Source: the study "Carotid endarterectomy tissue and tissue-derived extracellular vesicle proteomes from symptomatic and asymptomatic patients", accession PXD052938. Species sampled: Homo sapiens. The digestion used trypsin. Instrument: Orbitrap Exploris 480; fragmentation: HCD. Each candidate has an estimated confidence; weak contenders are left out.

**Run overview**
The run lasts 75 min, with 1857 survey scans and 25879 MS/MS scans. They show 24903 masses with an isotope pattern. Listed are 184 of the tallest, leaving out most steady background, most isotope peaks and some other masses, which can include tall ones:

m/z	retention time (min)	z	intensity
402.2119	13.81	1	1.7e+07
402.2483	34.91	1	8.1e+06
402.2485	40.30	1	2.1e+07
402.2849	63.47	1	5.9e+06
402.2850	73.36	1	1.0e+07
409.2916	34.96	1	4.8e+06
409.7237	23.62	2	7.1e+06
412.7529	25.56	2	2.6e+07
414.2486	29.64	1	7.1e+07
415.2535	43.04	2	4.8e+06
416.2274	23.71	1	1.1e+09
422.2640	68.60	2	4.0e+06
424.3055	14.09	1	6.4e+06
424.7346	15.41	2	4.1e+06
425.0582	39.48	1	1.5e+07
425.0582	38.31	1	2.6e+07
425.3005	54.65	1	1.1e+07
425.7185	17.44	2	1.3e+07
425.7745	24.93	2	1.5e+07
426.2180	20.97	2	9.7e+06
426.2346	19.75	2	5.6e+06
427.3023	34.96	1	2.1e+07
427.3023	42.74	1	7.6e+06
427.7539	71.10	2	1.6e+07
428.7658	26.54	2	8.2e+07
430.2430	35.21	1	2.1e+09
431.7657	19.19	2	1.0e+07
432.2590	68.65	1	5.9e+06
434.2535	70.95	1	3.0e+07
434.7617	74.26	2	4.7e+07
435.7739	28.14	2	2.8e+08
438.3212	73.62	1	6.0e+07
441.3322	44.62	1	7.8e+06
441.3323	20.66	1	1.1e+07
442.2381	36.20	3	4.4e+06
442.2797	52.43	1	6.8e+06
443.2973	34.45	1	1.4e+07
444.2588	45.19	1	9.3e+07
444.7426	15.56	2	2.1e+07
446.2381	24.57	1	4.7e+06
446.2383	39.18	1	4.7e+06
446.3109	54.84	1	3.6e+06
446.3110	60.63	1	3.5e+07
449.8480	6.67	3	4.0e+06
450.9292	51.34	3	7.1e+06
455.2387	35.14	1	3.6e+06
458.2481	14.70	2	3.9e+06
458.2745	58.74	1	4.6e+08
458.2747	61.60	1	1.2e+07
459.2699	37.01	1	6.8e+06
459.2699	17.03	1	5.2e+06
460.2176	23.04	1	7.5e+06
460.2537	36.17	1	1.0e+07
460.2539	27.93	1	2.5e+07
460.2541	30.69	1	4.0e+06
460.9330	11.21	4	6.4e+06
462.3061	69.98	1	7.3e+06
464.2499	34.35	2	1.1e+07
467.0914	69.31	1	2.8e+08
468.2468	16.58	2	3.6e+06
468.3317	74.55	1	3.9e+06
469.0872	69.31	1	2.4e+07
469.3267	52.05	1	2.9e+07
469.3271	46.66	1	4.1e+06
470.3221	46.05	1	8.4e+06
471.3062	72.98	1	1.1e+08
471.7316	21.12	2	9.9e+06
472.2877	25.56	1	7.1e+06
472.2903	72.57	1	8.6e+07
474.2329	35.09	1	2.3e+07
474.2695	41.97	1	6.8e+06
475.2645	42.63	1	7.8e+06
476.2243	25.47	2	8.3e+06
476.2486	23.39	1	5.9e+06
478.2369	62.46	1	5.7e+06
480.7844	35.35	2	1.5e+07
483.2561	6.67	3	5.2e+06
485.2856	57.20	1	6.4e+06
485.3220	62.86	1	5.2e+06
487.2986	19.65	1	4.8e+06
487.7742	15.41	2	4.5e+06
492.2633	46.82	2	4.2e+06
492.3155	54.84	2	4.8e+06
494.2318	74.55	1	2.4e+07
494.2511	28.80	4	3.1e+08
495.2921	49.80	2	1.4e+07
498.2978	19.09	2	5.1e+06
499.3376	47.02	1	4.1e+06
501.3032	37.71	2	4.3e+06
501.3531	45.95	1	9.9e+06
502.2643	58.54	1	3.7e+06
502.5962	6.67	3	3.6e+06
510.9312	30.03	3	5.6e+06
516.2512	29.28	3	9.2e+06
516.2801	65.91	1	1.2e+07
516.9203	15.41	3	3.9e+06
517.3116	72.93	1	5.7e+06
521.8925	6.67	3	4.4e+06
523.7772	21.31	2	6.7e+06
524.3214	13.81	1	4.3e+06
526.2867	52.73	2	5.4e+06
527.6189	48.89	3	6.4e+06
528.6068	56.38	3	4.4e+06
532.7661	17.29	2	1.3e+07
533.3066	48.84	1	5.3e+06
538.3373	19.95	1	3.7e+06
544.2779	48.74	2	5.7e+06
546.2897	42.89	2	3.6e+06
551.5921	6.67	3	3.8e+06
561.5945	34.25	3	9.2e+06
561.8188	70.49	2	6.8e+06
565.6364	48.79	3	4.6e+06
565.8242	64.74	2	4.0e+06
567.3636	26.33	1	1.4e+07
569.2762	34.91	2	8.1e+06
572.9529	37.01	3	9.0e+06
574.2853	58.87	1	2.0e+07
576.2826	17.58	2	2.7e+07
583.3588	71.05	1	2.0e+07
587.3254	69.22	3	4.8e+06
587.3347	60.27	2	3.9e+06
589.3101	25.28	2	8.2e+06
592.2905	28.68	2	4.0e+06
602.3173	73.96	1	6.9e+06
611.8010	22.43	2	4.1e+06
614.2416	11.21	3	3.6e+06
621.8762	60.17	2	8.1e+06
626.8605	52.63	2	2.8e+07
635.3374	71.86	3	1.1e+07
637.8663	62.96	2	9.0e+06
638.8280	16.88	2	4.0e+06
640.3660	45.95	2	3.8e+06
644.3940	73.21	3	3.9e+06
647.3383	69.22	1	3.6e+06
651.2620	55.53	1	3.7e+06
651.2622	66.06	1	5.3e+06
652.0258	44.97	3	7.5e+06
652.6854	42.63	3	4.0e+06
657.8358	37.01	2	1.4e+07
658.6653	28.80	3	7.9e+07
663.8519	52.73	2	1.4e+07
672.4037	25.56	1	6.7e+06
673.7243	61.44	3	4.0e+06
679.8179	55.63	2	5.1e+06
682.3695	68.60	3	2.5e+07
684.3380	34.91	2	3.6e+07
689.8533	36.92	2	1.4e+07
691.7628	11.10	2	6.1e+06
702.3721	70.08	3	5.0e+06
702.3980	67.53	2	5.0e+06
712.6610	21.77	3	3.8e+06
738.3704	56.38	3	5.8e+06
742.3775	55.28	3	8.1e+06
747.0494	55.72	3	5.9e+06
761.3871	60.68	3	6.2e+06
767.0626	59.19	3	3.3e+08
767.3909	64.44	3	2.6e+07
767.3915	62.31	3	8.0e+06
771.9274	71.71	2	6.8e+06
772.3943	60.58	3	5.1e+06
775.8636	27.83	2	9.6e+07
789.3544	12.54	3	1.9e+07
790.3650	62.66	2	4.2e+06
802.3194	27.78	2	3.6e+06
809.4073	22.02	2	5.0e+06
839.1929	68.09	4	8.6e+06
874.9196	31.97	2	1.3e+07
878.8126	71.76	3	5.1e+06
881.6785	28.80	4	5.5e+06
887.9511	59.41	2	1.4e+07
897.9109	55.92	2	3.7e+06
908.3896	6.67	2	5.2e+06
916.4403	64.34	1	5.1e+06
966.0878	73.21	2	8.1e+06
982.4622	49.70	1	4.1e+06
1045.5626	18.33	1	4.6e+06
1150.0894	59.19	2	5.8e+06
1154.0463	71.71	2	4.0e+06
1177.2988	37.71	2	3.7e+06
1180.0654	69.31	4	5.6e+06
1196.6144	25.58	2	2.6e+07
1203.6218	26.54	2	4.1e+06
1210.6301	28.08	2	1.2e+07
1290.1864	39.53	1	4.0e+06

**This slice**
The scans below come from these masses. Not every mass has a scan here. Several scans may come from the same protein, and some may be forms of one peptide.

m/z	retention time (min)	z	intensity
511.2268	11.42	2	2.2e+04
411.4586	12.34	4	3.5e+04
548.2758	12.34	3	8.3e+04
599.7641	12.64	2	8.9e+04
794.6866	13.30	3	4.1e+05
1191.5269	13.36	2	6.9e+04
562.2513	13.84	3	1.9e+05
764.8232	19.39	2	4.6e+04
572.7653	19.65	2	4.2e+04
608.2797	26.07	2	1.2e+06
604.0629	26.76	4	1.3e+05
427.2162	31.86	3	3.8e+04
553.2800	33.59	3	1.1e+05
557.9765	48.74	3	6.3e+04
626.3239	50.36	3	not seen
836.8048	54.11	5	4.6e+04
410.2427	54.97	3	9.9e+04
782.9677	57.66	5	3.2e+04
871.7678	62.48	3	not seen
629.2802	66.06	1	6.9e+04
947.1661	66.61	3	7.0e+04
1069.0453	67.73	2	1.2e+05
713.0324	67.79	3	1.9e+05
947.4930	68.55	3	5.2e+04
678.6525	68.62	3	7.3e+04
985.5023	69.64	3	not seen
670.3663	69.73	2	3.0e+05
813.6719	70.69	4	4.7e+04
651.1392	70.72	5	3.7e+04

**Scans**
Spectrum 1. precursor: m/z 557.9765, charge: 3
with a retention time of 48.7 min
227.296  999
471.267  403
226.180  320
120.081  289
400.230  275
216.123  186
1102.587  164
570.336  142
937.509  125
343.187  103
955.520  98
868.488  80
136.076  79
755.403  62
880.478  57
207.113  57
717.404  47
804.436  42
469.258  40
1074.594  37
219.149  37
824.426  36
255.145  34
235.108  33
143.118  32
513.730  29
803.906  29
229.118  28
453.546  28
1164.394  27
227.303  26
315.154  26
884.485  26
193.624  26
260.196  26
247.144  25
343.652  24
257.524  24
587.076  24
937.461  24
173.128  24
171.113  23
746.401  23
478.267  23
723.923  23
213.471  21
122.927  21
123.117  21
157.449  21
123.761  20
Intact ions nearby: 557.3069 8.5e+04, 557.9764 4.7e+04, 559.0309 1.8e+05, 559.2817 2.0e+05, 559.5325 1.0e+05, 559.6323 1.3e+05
Peak assignments:
400.230  y4
471.267  y5
570.336  y6
717.404  y7
804.436  y8
171.113  b2
755.403  b7
868.488  b8
955.520  b9
478.267  b9++
1102.587  b10
255.145  y2-NH3
937.509  b9-H2O
469.258  b9-H2O++
143.118  a2
1074.594  a10
207.113  SF-CO internal
219.149  FV-CO internal
235.108  SF internal
247.144  FV internal
120.081  immonium F
Rank 1: GLVRAEELSFVAGAPR, 90%
From: Integrin alpha-7 (ITGA7, Q13683)

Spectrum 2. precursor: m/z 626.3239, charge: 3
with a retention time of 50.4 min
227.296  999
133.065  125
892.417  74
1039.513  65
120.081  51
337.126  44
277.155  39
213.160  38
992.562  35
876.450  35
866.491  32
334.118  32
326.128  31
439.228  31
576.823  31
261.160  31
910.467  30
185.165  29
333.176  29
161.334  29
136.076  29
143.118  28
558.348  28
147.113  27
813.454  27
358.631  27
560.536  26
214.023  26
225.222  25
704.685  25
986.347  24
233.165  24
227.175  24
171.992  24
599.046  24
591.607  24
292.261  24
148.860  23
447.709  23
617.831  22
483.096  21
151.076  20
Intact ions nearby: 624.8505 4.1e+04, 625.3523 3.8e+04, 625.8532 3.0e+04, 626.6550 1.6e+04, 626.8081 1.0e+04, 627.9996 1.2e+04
Peak assignments: no assignments
Rank 1: unknown

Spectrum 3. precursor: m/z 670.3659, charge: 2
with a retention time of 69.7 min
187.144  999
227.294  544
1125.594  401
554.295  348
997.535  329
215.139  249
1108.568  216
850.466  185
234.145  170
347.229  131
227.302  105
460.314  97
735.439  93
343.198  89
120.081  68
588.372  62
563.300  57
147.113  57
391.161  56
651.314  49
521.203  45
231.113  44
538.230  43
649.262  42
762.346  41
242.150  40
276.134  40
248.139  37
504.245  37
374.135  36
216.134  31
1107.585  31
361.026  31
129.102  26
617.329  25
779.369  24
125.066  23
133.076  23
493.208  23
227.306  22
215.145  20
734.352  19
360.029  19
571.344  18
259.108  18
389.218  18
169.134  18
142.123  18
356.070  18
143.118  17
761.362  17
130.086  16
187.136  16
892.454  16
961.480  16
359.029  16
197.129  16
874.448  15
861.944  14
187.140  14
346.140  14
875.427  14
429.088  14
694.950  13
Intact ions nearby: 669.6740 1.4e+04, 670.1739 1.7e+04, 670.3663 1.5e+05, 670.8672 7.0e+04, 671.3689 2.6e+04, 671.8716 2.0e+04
Peak assignments:
147.113  y1
234.145  y2
347.229  y3
460.314  y4
588.372  y5
735.439  y6
850.466  y7
997.535  y8
1125.594  y9
563.300  y9++
215.139  b2
343.198  b3
129.102  y1-H2O
130.086  y1-NH3
216.134  y2-H2O
571.344  y5-NH3
1107.585  y9-H2O
1108.568  y9-NH3
554.295  y9-H2O++
197.129  b2-H2O
734.352  b6-H2O
187.144  a2
242.150  IQ internal
248.139  QF-CO internal
276.134  QF internal
389.218  IQF internal
391.161  QFD internal
504.245  IQFD internal
538.230  QFDF internal
120.081  immonium F
Rank 1: TIQFDFQILSK, 99%
From: Integrin alpha-5 (ITGA5, P08648)

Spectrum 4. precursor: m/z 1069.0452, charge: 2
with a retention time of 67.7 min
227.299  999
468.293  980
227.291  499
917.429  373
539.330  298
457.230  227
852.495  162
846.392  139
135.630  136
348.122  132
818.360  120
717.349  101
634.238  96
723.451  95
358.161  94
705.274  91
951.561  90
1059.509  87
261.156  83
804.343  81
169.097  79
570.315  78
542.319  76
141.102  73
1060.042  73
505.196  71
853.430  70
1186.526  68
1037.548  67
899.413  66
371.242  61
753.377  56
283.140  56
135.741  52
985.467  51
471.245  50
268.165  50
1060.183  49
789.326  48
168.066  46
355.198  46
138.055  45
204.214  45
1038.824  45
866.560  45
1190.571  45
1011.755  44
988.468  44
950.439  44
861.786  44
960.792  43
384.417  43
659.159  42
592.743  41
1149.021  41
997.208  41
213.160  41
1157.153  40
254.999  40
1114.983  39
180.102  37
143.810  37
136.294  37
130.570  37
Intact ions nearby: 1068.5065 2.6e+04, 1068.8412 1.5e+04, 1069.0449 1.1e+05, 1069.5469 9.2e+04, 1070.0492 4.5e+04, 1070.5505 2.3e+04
Peak assignments:
371.242  y3
468.293  y4
539.330  y5
723.451  y7
852.495  y8
951.561  y9
213.160  b2
457.230  b4
570.315  b5
717.349  b6
846.392  b7
917.429  b8
1186.526  b11
853.430  b8-CH4SO
899.413  b8-H2O
542.319  a5
1060.042  precursor-H2O++
141.102  AP-CO internal
169.097  AP internal
348.122  M[+15.9949]EA internal
358.161  DEL internal
505.196  DELM[+15.9949] internal
Rank 1: LVDELM[+15.9949]EAPGDVEALAPPVR, 99%
From: Adhesion G protein-coupled receptor E5 (ADGRE5, P48960)

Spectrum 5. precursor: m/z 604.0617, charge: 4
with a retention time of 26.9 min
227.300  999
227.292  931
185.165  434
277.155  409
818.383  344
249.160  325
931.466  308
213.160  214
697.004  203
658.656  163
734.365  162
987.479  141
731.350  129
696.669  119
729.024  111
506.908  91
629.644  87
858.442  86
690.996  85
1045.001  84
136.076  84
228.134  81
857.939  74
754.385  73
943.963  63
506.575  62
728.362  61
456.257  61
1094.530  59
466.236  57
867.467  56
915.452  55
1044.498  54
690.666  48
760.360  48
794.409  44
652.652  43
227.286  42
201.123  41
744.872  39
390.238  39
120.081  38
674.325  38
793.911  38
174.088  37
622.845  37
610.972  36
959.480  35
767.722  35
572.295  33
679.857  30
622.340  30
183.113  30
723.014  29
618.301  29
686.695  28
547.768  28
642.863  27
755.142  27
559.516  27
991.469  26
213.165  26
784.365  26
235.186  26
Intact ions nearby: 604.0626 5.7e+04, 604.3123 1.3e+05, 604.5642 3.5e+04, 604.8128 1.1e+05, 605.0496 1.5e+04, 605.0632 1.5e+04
Peak assignments:
959.480  y10
622.340  y12++
679.857  y13++
793.911  y15++
857.939  y17++
572.295  y17+++
915.452  y18++
943.963  y19++
629.644  y19+++
987.479  y20++
658.656  y20+++
1044.498  y21++
696.669  y21+++
734.365  y22+++
213.160  b2
185.165  a2
228.134  GAV internal
622.845  y12++ M+1
697.004  y21+++ M+1
794.409  y15++ M+1
858.442  y17++ M+1
1045.001  y21++ M+1
Rank 1: LVINSGN[+0.9840]GAVEDRKPSGLNGEASK, 40%
From: CD44 antigen (CD44, P16070), if the peptide is right

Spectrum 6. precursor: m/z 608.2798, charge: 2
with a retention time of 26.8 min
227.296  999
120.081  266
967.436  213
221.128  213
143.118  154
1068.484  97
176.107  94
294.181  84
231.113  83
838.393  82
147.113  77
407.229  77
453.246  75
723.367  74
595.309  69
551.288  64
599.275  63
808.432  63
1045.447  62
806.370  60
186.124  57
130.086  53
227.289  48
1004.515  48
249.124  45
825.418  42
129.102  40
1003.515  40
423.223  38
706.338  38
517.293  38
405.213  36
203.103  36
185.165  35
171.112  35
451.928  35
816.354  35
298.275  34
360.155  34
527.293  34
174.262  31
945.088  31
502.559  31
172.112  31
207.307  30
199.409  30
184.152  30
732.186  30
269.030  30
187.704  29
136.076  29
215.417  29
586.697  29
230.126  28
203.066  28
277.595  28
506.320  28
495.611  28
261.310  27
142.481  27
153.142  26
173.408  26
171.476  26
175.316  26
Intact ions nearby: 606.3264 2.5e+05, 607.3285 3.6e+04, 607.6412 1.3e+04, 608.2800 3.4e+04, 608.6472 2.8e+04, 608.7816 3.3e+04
Peak assignments:
147.113  y1
294.181  y2
423.223  y3
595.309  y5
723.367  y6
838.393  y7
967.436  y8
1068.484  y9
249.124  b2
129.102  y1-H2O
130.086  y1-NH3
405.213  y3-H2O
706.338  y6-NH3
231.113  b2-H2O
360.155  b3-H2O
221.128  a2
599.275  precursor-H2O++
120.081  immonium F
Rank 1: FTEDQTAEFK, 99%
From: Myosin light polypeptide 6 (MYL6, P60660)

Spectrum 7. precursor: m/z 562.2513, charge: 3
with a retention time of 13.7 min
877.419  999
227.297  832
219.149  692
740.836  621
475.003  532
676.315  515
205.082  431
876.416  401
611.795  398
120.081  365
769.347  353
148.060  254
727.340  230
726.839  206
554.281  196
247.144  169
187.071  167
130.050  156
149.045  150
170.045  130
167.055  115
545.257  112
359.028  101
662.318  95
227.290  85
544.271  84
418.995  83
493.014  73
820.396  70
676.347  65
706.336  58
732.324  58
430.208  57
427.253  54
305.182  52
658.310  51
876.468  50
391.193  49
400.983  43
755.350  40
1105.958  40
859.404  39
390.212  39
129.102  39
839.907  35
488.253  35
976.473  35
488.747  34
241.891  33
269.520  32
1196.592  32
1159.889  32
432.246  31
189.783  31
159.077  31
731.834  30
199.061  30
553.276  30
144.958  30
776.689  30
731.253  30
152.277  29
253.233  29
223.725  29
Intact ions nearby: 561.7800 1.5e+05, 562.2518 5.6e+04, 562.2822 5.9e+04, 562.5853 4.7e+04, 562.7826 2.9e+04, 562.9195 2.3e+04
Peak assignments:
148.060  y1
205.082  y2
427.253  b3
432.246  b7++
554.281  b9++
611.795  b10++
676.315  b11++
740.836  b12++
769.347  b13++
130.050  y1-H2O
187.071  y2-H2O
488.253  b8-NH3++
731.834  b12-H2O++
732.324  b12-NH3++
Rank 1: RNRPPLEEDDEEGE, 99%
From: Integrin alpha-IIb (ITGA2B, P08514)

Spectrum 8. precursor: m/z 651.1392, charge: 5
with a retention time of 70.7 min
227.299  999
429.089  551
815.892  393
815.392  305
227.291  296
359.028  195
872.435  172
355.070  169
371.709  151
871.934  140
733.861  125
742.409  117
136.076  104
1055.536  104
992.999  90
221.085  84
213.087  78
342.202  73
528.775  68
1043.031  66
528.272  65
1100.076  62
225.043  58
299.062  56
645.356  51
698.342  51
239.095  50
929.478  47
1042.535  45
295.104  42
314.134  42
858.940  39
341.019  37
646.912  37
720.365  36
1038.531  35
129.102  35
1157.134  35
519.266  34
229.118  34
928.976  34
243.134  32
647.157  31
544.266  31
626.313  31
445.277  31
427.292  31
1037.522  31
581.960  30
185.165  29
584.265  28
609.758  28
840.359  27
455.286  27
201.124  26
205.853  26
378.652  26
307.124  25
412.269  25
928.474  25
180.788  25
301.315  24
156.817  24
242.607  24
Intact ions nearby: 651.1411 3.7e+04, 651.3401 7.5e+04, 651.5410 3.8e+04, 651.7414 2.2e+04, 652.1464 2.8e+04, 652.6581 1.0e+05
Peak assignments:
445.277  y5
645.356  y7
742.409  y8
371.709  y8++
1055.536  y11
528.272  y11++
626.313  b10++
698.342  b12++
733.861  b13++
815.392  b14++
871.934  b15++
928.474  b16++
992.999  b17++
1042.535  b18++
129.102  y1-H2O
1037.522  y11-H2O
519.266  y11-H2O++
314.134  PDT internal
342.202  IEV internal
455.286  IIEV internal
136.076  immonium Y
528.775  y11++ M+1
815.892  b14++ M+1
872.435  b15++ M+1
928.976  b16++ M+1
929.478  b16++ M+2
1038.531  y11-H2O M+1
1043.031  b18++ M+1
Rank 1: DRHRDFPDVISGAYIIEVIPDTPAEAGGLK, 90%
From: Serine protease HTRA1 (HTRA1, Q92743)

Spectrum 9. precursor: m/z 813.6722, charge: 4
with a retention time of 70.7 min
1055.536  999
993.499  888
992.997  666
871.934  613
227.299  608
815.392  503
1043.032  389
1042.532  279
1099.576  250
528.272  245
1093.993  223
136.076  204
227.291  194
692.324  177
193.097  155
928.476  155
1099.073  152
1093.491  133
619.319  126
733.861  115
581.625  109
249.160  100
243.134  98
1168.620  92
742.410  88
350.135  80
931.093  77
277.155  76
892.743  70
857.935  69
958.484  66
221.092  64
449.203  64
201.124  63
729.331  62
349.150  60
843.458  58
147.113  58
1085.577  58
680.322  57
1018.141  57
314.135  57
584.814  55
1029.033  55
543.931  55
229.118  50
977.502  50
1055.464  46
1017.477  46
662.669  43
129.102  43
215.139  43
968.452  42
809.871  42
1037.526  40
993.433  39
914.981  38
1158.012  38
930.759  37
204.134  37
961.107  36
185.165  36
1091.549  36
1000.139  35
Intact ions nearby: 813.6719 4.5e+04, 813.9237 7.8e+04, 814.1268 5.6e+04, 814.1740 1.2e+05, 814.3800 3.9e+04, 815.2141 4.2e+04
The same neutral mass as scan 8, at another charge and at about the same time. Shared peaks include scan 8's b14++, b15++, b16++, b17++, b18++, y8, y11 and y11++.
Peak assignments:
147.113  y1
742.410  y8
843.458  y9
958.484  y10
1055.536  y11
528.272  y11++
1168.620  y12
584.814  y12++
680.322  b5
733.861  b13++
815.392  b14++
543.931  b14+++
871.934  b15++
581.625  b15+++
928.476  b16++
619.319  b16+++
992.997  b17++
1042.532  b18++
1099.073  b19++
129.102  y1-H2O
1037.526  y11-H2O
201.124  IS internal
215.139  IE-CO internal
229.118  EV internal
243.134  IE internal
249.160  YI-CO internal
277.155  YI internal
314.135  PDT internal
136.076  immonium Y
993.499  b17++ M+1
1043.032  b18++ M+1
1099.576  b19++ M+1
Rank 1: DRHRDFPDVISGAYIIEVIPDTPAEAGGLK, 90%
From: Serine protease HTRA1 (HTRA1, Q92743)

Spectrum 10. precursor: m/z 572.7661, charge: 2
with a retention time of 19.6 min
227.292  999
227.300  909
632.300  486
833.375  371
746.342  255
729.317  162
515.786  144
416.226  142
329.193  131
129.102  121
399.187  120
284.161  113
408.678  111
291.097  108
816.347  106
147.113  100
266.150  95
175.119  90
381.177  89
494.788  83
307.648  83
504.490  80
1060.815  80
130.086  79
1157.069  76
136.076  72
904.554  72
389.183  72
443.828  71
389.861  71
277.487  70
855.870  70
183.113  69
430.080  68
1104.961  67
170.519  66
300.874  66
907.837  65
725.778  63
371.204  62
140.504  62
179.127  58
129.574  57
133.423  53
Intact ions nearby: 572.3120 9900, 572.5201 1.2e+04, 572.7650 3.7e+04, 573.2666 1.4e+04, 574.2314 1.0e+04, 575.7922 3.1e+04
Peak assignments:
175.119  y1
329.193  y3
416.226  y4
632.300  y6
746.342  y7
833.375  y8
399.187  b4
307.648  y6-H2O++
408.678  y8-NH3++
381.177  b4-H2O
284.161  a3
Rank 1: [-17.0265]-QSISNSESGPR, 99%
From: NADPH oxidase 2 (CYBB, P04839)

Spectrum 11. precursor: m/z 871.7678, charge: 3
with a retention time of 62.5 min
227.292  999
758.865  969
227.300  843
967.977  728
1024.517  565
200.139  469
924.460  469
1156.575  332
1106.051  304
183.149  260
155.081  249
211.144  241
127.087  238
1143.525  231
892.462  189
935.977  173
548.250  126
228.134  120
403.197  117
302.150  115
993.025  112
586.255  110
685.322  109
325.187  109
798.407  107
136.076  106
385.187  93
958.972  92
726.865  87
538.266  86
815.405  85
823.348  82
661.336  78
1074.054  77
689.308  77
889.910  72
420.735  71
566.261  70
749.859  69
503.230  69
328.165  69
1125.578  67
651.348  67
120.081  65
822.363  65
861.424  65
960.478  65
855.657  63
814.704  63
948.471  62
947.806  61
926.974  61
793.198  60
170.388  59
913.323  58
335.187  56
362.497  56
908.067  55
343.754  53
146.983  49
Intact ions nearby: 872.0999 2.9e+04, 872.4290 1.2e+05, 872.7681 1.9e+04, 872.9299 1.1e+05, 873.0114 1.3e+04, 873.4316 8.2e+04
Peak assignments:
924.460  y16++
967.977  y17++
1024.517  y18++
1106.051  y19++
1156.575  y20++
155.081  b2
302.150  b3
403.197  b4
566.261  b5
651.348  y11-H2O++
892.462  y16-CH4SO++
935.977  y17-CH4SO++
958.972  y17-H2O++
1074.054  y19-CH4SO++
385.187  b4-H2O
548.250  b5-H2O
661.336  b6-H2O
127.087  a2
538.266  a5
120.081  immonium F
136.076  immonium Y
Rank 1: GPFTYISPSNTELTLM[+15.9949]IQERGDK, 90%
From: Adhesion G protein-coupled receptor E5 (ADGRE5, P48960)

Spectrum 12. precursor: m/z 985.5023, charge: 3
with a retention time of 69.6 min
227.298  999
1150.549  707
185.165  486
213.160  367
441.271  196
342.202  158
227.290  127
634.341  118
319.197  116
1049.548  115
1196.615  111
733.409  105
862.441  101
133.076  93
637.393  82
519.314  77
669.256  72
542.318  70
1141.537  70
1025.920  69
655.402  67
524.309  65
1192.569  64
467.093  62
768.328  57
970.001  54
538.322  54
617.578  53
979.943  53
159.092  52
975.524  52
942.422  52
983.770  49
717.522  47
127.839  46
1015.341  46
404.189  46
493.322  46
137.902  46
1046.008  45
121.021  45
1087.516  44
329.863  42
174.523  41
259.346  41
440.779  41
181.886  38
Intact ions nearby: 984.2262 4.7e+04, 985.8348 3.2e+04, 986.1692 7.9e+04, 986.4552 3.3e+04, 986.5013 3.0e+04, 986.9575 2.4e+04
Peak assignments:
319.197  y3
519.314  y5
634.341  y6
733.409  y7
1049.548  y10
1196.615  y11
1150.549  y20++
213.160  b2
441.271  b4
655.402  b6
1141.537  y20-H2O++
1192.569  y21-NH3++
637.393  b6-H2O
185.165  a2
342.202  ILD internal
159.092  immonium W
Rank 1: VILDLTPNYRGENSWFSTQVDTVATK, 90%
From: Amino acid transporter heavy chain SLC3A2 (SLC3A2, P08195)

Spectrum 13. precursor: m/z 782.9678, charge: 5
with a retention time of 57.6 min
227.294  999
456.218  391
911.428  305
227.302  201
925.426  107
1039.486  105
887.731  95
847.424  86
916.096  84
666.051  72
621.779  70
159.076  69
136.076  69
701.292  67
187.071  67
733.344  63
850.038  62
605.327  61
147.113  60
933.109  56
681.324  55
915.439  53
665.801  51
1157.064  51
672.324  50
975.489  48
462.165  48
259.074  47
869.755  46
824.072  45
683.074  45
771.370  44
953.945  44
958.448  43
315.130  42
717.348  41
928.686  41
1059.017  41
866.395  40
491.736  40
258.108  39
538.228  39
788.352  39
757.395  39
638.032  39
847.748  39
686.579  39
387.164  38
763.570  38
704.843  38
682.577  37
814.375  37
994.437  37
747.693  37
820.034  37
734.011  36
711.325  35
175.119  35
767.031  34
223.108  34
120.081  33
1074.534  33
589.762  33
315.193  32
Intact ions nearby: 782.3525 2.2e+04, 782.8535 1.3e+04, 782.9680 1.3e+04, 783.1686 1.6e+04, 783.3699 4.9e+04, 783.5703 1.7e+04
Peak assignments:
175.119  y1
538.228  y4
701.292  y5
814.375  y6
911.428  y7
456.218  y7++
491.736  y8++
1039.486  y9
975.489  y27+++
187.071  b2
315.130  b3
462.165  b4
159.076  a2
120.081  immonium F
136.076  immonium Y
Rank 1: GEQM[+15.9949]ASYFGHSVAVTDVNGDGRHDLLVGAPLYM[+15.9949]ESR, 90%
From: Integrin alpha-IIb (ITGA2B, P08514)

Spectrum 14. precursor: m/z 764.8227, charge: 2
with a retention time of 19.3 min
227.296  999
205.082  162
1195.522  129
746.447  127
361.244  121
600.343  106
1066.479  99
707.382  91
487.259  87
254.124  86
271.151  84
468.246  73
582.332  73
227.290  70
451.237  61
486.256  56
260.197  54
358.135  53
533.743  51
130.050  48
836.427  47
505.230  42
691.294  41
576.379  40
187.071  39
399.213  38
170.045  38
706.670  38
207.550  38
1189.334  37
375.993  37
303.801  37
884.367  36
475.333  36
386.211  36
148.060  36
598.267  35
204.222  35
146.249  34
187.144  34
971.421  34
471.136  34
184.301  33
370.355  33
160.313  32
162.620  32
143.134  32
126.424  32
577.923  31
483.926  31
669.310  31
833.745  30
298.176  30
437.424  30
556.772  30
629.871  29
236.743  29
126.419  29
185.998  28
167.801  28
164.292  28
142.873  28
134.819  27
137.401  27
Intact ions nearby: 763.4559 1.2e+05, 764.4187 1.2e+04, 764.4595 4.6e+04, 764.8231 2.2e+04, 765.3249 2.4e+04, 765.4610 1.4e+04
Against scan 7, this peptide measures about 156.10 Da lighter. Shared peaks include that scan's y1 and y2. Moved by the same mass, divided by the ion's charge: that scan's b3 to 271.151 (b2 here), b10++ to 533.743 (b9++ here), b11++ to 598.267 (b10++ here), b13++ to 691.294 (b12++ here).
Peak assignments:
148.060  y1
205.082  y2
271.151  b2
707.382  b6
836.427  b7
1066.479  b9
533.743  b9++
1195.522  b10
598.267  b10++
691.294  b12++
130.050  y1-H2O
187.071  y2-H2O
254.124  b2-NH3
Rank 1: NRPPLEEDDEEGE, 99%
From: Integrin alpha-IIb (ITGA2B, P08514)

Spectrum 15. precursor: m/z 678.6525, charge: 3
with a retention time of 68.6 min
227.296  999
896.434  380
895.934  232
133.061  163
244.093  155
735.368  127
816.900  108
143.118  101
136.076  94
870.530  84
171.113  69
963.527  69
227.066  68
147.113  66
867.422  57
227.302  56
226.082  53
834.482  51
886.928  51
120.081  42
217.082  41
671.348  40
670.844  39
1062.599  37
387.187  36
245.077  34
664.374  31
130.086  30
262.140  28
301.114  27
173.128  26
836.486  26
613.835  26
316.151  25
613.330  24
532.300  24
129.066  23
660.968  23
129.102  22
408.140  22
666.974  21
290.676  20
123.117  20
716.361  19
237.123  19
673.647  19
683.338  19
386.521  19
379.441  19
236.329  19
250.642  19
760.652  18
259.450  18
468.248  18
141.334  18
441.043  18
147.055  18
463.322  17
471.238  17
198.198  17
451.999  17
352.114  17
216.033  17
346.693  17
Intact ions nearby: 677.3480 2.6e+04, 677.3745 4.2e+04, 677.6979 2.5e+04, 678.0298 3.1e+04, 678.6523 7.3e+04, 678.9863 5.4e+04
Peak assignments:
147.113  y1
262.140  y2
664.374  y5
834.482  y7
963.527  y8
1062.599  y9
613.330  y10++
670.844  y11++
735.368  y12++
816.900  y13++
867.422  y14++
895.934  y15++
244.093  b2
301.114  b3
129.102  y1-H2O
130.086  y1-NH3
886.928  y15-H2O++
226.082  b2-H2O
227.066  b2-NH3
408.140  YED internal
120.081  immonium F
136.076  immonium Y
613.835  y10++ M+1
671.348  y11++ M+1
896.434  y15++ M+1
Rank 1: DQGTYEDYVEGLRVFDK, 99%
From: Myosin light polypeptide 6 (MYL6, P60660)

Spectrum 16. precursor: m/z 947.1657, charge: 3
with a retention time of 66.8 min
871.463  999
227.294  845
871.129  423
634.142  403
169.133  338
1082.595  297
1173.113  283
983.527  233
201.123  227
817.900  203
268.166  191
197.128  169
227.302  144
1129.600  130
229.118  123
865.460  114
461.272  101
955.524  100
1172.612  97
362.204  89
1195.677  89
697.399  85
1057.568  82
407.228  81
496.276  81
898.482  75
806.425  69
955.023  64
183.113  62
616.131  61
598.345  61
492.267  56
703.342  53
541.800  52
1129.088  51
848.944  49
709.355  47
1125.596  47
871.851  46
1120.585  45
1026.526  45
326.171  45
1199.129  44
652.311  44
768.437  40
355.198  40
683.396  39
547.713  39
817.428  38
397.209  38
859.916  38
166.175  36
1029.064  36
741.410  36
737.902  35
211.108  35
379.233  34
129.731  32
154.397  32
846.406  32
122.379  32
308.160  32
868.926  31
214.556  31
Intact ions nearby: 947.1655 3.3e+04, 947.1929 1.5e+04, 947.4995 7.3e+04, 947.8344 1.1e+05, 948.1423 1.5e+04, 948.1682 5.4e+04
Peak assignments:
362.204  y3
461.272  y4
697.399  y6
768.437  y7
983.527  y9
492.267  y9++
1082.595  y10
541.800  y10++
1195.677  y11
598.345  y11++
683.396  y13++
848.944  y16++
898.482  y17++
955.023  y18++
1129.088  y22++
1172.612  y23++
871.129  y26+++
229.118  b2
326.171  b3
496.276  b5
865.460  y8-NH3
1120.585  y22-NH3++
1199.129  y24-H2O++
211.108  b2-H2O
308.160  b3-H2O
407.228  b4-H2O
709.355  b8-H2O
1026.526  b11-H2O
1125.596  b12-H2O
201.123  a2
268.166  PVA internal
355.198  PVAS internal
871.463  y26+++ M+1
955.524  y18++ M+1
Rank 1: EVPVASGSGFIVSEDGLIVTNAHVVTNK, 99%
From: Serine protease HTRA1 (HTRA1, Q92743)

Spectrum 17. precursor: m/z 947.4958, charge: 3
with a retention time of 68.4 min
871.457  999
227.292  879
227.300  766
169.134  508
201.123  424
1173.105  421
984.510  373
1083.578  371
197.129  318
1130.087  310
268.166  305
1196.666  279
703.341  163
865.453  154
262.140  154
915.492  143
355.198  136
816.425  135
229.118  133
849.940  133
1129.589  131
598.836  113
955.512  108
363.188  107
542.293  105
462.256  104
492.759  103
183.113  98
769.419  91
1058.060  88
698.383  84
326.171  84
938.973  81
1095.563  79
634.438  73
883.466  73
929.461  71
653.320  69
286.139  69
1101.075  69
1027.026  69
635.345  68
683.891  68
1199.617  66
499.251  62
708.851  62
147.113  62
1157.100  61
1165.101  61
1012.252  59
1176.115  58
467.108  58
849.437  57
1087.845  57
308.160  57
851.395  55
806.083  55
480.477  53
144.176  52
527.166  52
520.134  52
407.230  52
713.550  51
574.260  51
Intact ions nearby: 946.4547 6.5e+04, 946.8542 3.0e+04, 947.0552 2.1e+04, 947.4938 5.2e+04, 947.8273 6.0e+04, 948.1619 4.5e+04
Against scan 16, this peptide measures about 0.99 Da heavier. Shared peaks include scan 16's b2 and b3. Moved by the same mass: scan 16's y3 to 363.188, y4 to 462.256, y6 to 698.383, y7 to 769.419, y9 to 984.510.
Peak assignments:
147.113  y1
262.140  y2
363.188  y3
462.256  y4
698.383  y6
769.419  y7
883.466  y8
984.510  y9
492.759  y9++
1083.578  y10
542.293  y10++
1196.666  y11
598.836  y11++
683.891  y13++
849.437  y16++
955.512  y18++
1101.075  y21++
1129.589  y22++
1173.105  y23++
871.457  y26+++
229.118  b2
326.171  b3
865.453  y8-H2O
1199.617  y24-H2O++
308.160  b3-H2O
407.230  b4-H2O
201.123  a2
268.166  PVA internal
286.139  DGL internal
355.198  PVAS internal
499.251  PVASGS internal
1130.087  y22++ M+1
Rank 1: EVPVASGSGFIVSEDGLIVTNAHVVTN[+0.9840]K, 99%
From: Serine protease HTRA1 (HTRA1, Q92743)

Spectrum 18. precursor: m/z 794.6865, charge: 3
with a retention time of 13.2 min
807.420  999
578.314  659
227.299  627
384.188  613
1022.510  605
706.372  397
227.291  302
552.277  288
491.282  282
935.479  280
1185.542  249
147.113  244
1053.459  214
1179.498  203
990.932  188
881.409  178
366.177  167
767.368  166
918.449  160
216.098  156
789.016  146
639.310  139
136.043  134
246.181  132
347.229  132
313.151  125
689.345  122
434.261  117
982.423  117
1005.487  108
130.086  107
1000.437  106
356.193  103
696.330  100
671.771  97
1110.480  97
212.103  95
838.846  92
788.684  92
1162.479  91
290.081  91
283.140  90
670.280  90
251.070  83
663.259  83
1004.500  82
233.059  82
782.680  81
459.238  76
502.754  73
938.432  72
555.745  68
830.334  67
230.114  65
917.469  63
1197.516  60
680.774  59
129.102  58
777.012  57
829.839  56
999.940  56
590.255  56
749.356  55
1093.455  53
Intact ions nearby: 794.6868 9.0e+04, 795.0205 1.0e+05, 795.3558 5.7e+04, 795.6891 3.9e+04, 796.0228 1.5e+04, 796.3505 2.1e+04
Peak assignments:
147.113  y1
246.181  y2
347.229  y3
434.261  y4
491.282  y5
578.314  y6
706.372  y7
807.420  y8
935.479  y9
1022.510  y10
1185.542  y11
999.940  y21++
283.140  b3
384.188  b4
552.277  b6
639.310  b7
696.330  b8
767.368  b9
881.409  b10
938.432  b11
1053.459  b12
1110.480  b13
1197.516  b14
129.102  y1-H2O
130.086  y1-NH3
689.345  y7-NH3
917.469  y9-H2O
918.449  y9-NH3
459.238  y9-H2O++
1004.500  y10-H2O
1005.487  y10-NH3
502.754  y10-H2O++
990.932  y21-H2O++
366.177  b4-H2O
749.356  b9-H2O
1093.455  b13-NH3
1179.498  b14-H2O
356.193  a4
788.684  precursor-H2O+++
789.016  precursor-NH3+++
212.103  PN internal
216.098  NT internal
230.114  QT internal
233.059  SM[+31.9898]-H2O internal
251.070  SM[+31.9898] internal
313.151  PNT internal
1000.437  y21++ M+1
Rank 1: APNTPASGANGDGSM[+31.9898]SQTQSGSTVK, 90%
From: Protease 1 (P15636, Achromobacter lyticus), a common contaminant

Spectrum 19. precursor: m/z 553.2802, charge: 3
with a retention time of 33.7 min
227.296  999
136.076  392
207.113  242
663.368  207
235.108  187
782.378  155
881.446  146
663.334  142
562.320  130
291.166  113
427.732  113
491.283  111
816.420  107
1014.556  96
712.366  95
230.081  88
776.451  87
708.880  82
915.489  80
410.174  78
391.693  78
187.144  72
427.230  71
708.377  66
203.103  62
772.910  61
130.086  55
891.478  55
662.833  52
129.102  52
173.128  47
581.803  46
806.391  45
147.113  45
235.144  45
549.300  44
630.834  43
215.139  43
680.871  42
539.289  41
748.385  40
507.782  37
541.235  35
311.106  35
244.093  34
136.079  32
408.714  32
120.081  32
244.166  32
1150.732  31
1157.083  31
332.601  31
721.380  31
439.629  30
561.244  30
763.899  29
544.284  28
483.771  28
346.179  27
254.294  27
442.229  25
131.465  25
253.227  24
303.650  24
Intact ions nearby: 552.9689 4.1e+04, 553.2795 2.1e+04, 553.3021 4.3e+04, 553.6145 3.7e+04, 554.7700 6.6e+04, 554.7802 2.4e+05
Peak assignments:
147.113  y1
491.283  y5
816.420  y8
408.714  y8++
915.489  y9
1014.556  y10
507.782  y10++
662.833  y12++
712.366  y13++
235.108  b2
129.102  y1-H2O
130.086  y1-NH3
630.834  y12-CH4SO++
207.113  a2
346.179  M[+15.9949]VV internal
410.174  VYM[+15.9949] internal
136.076  immonium Y
Rank 1: YAVYM[+15.9949]VVTSHGVSTK, 99%
From: Integrin alpha-M (ITGAM, P11215)
Another precursor seems to contribute: LQDRGPDVLTATVSGK/3 at m/z 552.97, with y3 291.166, y6 562.320, y7 663.368, y8 776.451, b7 782.378, b8 881.446

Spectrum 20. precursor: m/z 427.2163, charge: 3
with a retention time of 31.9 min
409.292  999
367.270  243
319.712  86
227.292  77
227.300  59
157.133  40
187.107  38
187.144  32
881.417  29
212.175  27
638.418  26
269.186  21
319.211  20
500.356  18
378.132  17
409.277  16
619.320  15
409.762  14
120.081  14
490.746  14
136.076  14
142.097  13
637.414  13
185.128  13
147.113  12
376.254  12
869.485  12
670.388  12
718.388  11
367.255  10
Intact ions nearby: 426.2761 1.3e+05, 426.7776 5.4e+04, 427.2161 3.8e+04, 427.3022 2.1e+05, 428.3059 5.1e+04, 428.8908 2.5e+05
Peak assignments:
147.113  y1
619.320  y5
718.388  y6
881.417  y7
490.746  y8++
185.128  b2
157.133  a2
120.081  immonium F
Rank 1: ALDVM[+31.9898]VSTFHK, 40%
From: Protein S100-A4 (S100A4, P26447), if the peptide is right

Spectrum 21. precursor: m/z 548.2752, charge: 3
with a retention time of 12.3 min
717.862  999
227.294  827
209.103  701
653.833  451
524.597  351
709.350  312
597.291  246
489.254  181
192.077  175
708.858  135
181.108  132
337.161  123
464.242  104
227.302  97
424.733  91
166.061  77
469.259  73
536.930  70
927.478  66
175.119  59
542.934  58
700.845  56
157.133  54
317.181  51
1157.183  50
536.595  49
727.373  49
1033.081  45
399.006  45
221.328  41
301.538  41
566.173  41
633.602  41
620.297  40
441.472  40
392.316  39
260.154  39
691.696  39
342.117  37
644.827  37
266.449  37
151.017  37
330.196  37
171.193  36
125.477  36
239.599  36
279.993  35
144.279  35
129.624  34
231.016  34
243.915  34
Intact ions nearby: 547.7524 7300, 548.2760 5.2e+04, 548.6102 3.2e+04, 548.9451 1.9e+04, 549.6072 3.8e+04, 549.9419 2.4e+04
Peak assignments:
175.119  y1
260.154  y4++
424.733  y7++
489.254  y8++
597.291  y10++
653.833  y11++
717.862  y12++
524.597  y13+++
209.103  b2
337.161  b3
644.827  y11-H2O++
708.858  y12-H2O++
709.350  y12-NH3++
181.108  a2
Rank 1: AHQITDESLESTRR, 99%
From: Synaptosomal-associated protein 23 (SNAP23, O00161)

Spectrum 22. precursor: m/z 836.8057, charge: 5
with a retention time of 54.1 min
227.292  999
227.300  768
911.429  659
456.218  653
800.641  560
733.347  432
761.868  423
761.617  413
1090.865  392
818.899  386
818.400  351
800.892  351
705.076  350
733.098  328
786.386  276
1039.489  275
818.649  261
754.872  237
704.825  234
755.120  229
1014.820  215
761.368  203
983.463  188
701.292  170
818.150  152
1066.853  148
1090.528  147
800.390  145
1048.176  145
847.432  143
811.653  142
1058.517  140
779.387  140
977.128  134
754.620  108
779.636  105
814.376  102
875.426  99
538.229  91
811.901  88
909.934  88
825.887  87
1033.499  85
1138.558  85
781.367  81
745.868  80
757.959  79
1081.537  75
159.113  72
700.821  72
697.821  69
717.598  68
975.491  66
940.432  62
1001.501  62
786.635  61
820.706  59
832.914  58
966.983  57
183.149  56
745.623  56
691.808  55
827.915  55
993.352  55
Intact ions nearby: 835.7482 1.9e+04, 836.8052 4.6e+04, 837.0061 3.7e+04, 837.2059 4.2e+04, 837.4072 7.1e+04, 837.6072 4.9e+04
Compared with scan 13, this peptide measures about 269.19 Da heavier. Recurring here: that scan's y4, y5, y6, y7, y7++, y9 and y27+++.
Peak assignments:
538.229  y4
701.292  y5
814.376  y6
911.429  y7
456.218  y7++
1039.489  y9
1138.558  y10
1001.501  y18++
1058.517  y19++
975.491  y27+++
825.887  b15++
875.426  b16++
983.463  b18++
977.128  b27+++
1014.820  b28+++
1066.853  b30+++
1090.528  b31+++
847.432  y7-CH4SO
800.390  y14-NH3++
781.367  b14-H2O++
1090.865  b31+++ M+1
Rank 1: LRGEQM[+15.9949]ASYFGHSVAVTDVNGDGRHDLLVGAPLYM[+15.9949]ESR, 90%
From: Integrin alpha-IIb (ITGA2B, P08514)

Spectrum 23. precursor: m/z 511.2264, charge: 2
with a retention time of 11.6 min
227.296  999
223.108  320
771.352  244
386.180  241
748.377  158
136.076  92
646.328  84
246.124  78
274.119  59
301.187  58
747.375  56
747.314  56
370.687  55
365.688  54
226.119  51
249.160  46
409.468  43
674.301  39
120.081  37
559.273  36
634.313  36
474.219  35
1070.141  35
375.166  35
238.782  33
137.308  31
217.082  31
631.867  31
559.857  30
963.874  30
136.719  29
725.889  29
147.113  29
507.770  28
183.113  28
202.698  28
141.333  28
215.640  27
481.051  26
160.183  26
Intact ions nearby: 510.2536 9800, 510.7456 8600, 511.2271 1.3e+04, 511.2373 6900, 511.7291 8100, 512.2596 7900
Peak assignments:
147.113  y1
301.187  y3
559.273  y5
674.301  y6
771.352  y7
386.180  y7++
223.108  a2
136.076  immonium Y
Rank 1: SYPDEEGPK, 99%
From: Procollagen galactosyltransferase 1 (COLGALT1, Q8NBJ5)

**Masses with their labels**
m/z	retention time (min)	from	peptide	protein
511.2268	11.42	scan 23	SYPDEEGPK	COLGALT1
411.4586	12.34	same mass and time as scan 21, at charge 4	AHQITDESLESTRR	SNAP23
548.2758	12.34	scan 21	AHQITDESLESTRR	SNAP23
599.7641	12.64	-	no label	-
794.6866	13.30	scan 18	APNTPASGANGDGSM[+31.9898]SQTQSGSTVK	Protease 1 (P15636) of Achromobacter lyticus, a contaminant
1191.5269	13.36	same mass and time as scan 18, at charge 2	APNTPASGANGDGSM[+31.9898]SQTQSGSTVK	Protease 1 (P15636) of Achromobacter lyticus, a contaminant
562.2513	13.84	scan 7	RNRPPLEEDDEEGE	ITGA2B
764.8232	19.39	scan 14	NRPPLEEDDEEGE	ITGA2B
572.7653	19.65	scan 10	[-17.0265]-QSISNSESGPR	CYBB
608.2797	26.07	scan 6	FTEDQTAEFK	MYL6
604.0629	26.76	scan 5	LVINSGN[+0.9840]GAVEDRKPSGLNGEASK (only a guess)	CD44, if the peptide is right
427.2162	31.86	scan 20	ALDVM[+31.9898]VSTFHK (only a guess)	S100A4, if the peptide is right
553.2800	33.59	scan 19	YAVYM[+15.9949]VVTSHGVSTK	ITGAM
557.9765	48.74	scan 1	GLVRAEELSFVAGAPR	ITGA7
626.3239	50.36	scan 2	no label	-
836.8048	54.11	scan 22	LRGEQM[+15.9949]ASYFGHSVAVTDVNGDGRHDLLVGAPLYM[+15.9949]ESR	ITGA2B
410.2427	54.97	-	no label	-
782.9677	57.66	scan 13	GEQM[+15.9949]ASYFGHSVAVTDVNGDGRHDLLVGAPLYM[+15.9949]ESR	ITGA2B
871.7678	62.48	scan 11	GPFTYISPSNTELTLM[+15.9949]IQERGDK	ADGRE5
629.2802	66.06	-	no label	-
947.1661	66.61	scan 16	EVPVASGSGFIVSEDGLIVTNAHVVTNK	HTRA1
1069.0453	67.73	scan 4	LVDELM[+15.9949]EAPGDVEALAPPVR	ADGRE5
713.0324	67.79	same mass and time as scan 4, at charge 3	LVDELM[+15.9949]EAPGDVEALAPPVR	ADGRE5
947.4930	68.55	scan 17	EVPVASGSGFIVSEDGLIVTNAHVVTN[+0.9840]K	HTRA1
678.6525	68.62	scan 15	DQGTYEDYVEGLRVFDK	MYL6
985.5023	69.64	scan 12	VILDLTPNYRGENSWFSTQVDTVATK	SLC3A2
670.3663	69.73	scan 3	TIQFDFQILSK	ITGA5
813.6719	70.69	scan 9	DRHRDFPDVISGAYIIEVIPDTPAEAGGLK	HTRA1
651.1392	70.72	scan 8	DRHRDFPDVISGAYIIEVIPDTPAEAGGLK	HTRA1

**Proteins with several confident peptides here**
- Scans 4 and 11: 2 peptides of Adhesion G protein-coupled receptor E5 (ADGRE5, P48960). These scans cover residues 304-323 and 348-370 of its 835 residues.
- Scans 6 and 15: 2 peptides of Myosin light polypeptide 6 (MYL6, P60660). These scans cover residues 4-13 and 82-98 of its 151 residues.
- Scans 7, 13, 14 and 22: 4 peptides of Integrin alpha-IIb (ITGA2B, P08514). These scans cover residues 311-348 and 1026-1039 of its 1039 residues.
- Scans 8, 9, 16 and 17: 2 peptides of Serine protease HTRA1 (HTRA1, Q92743). These scans cover residues 198-225 and 400-429 of its 480 residues.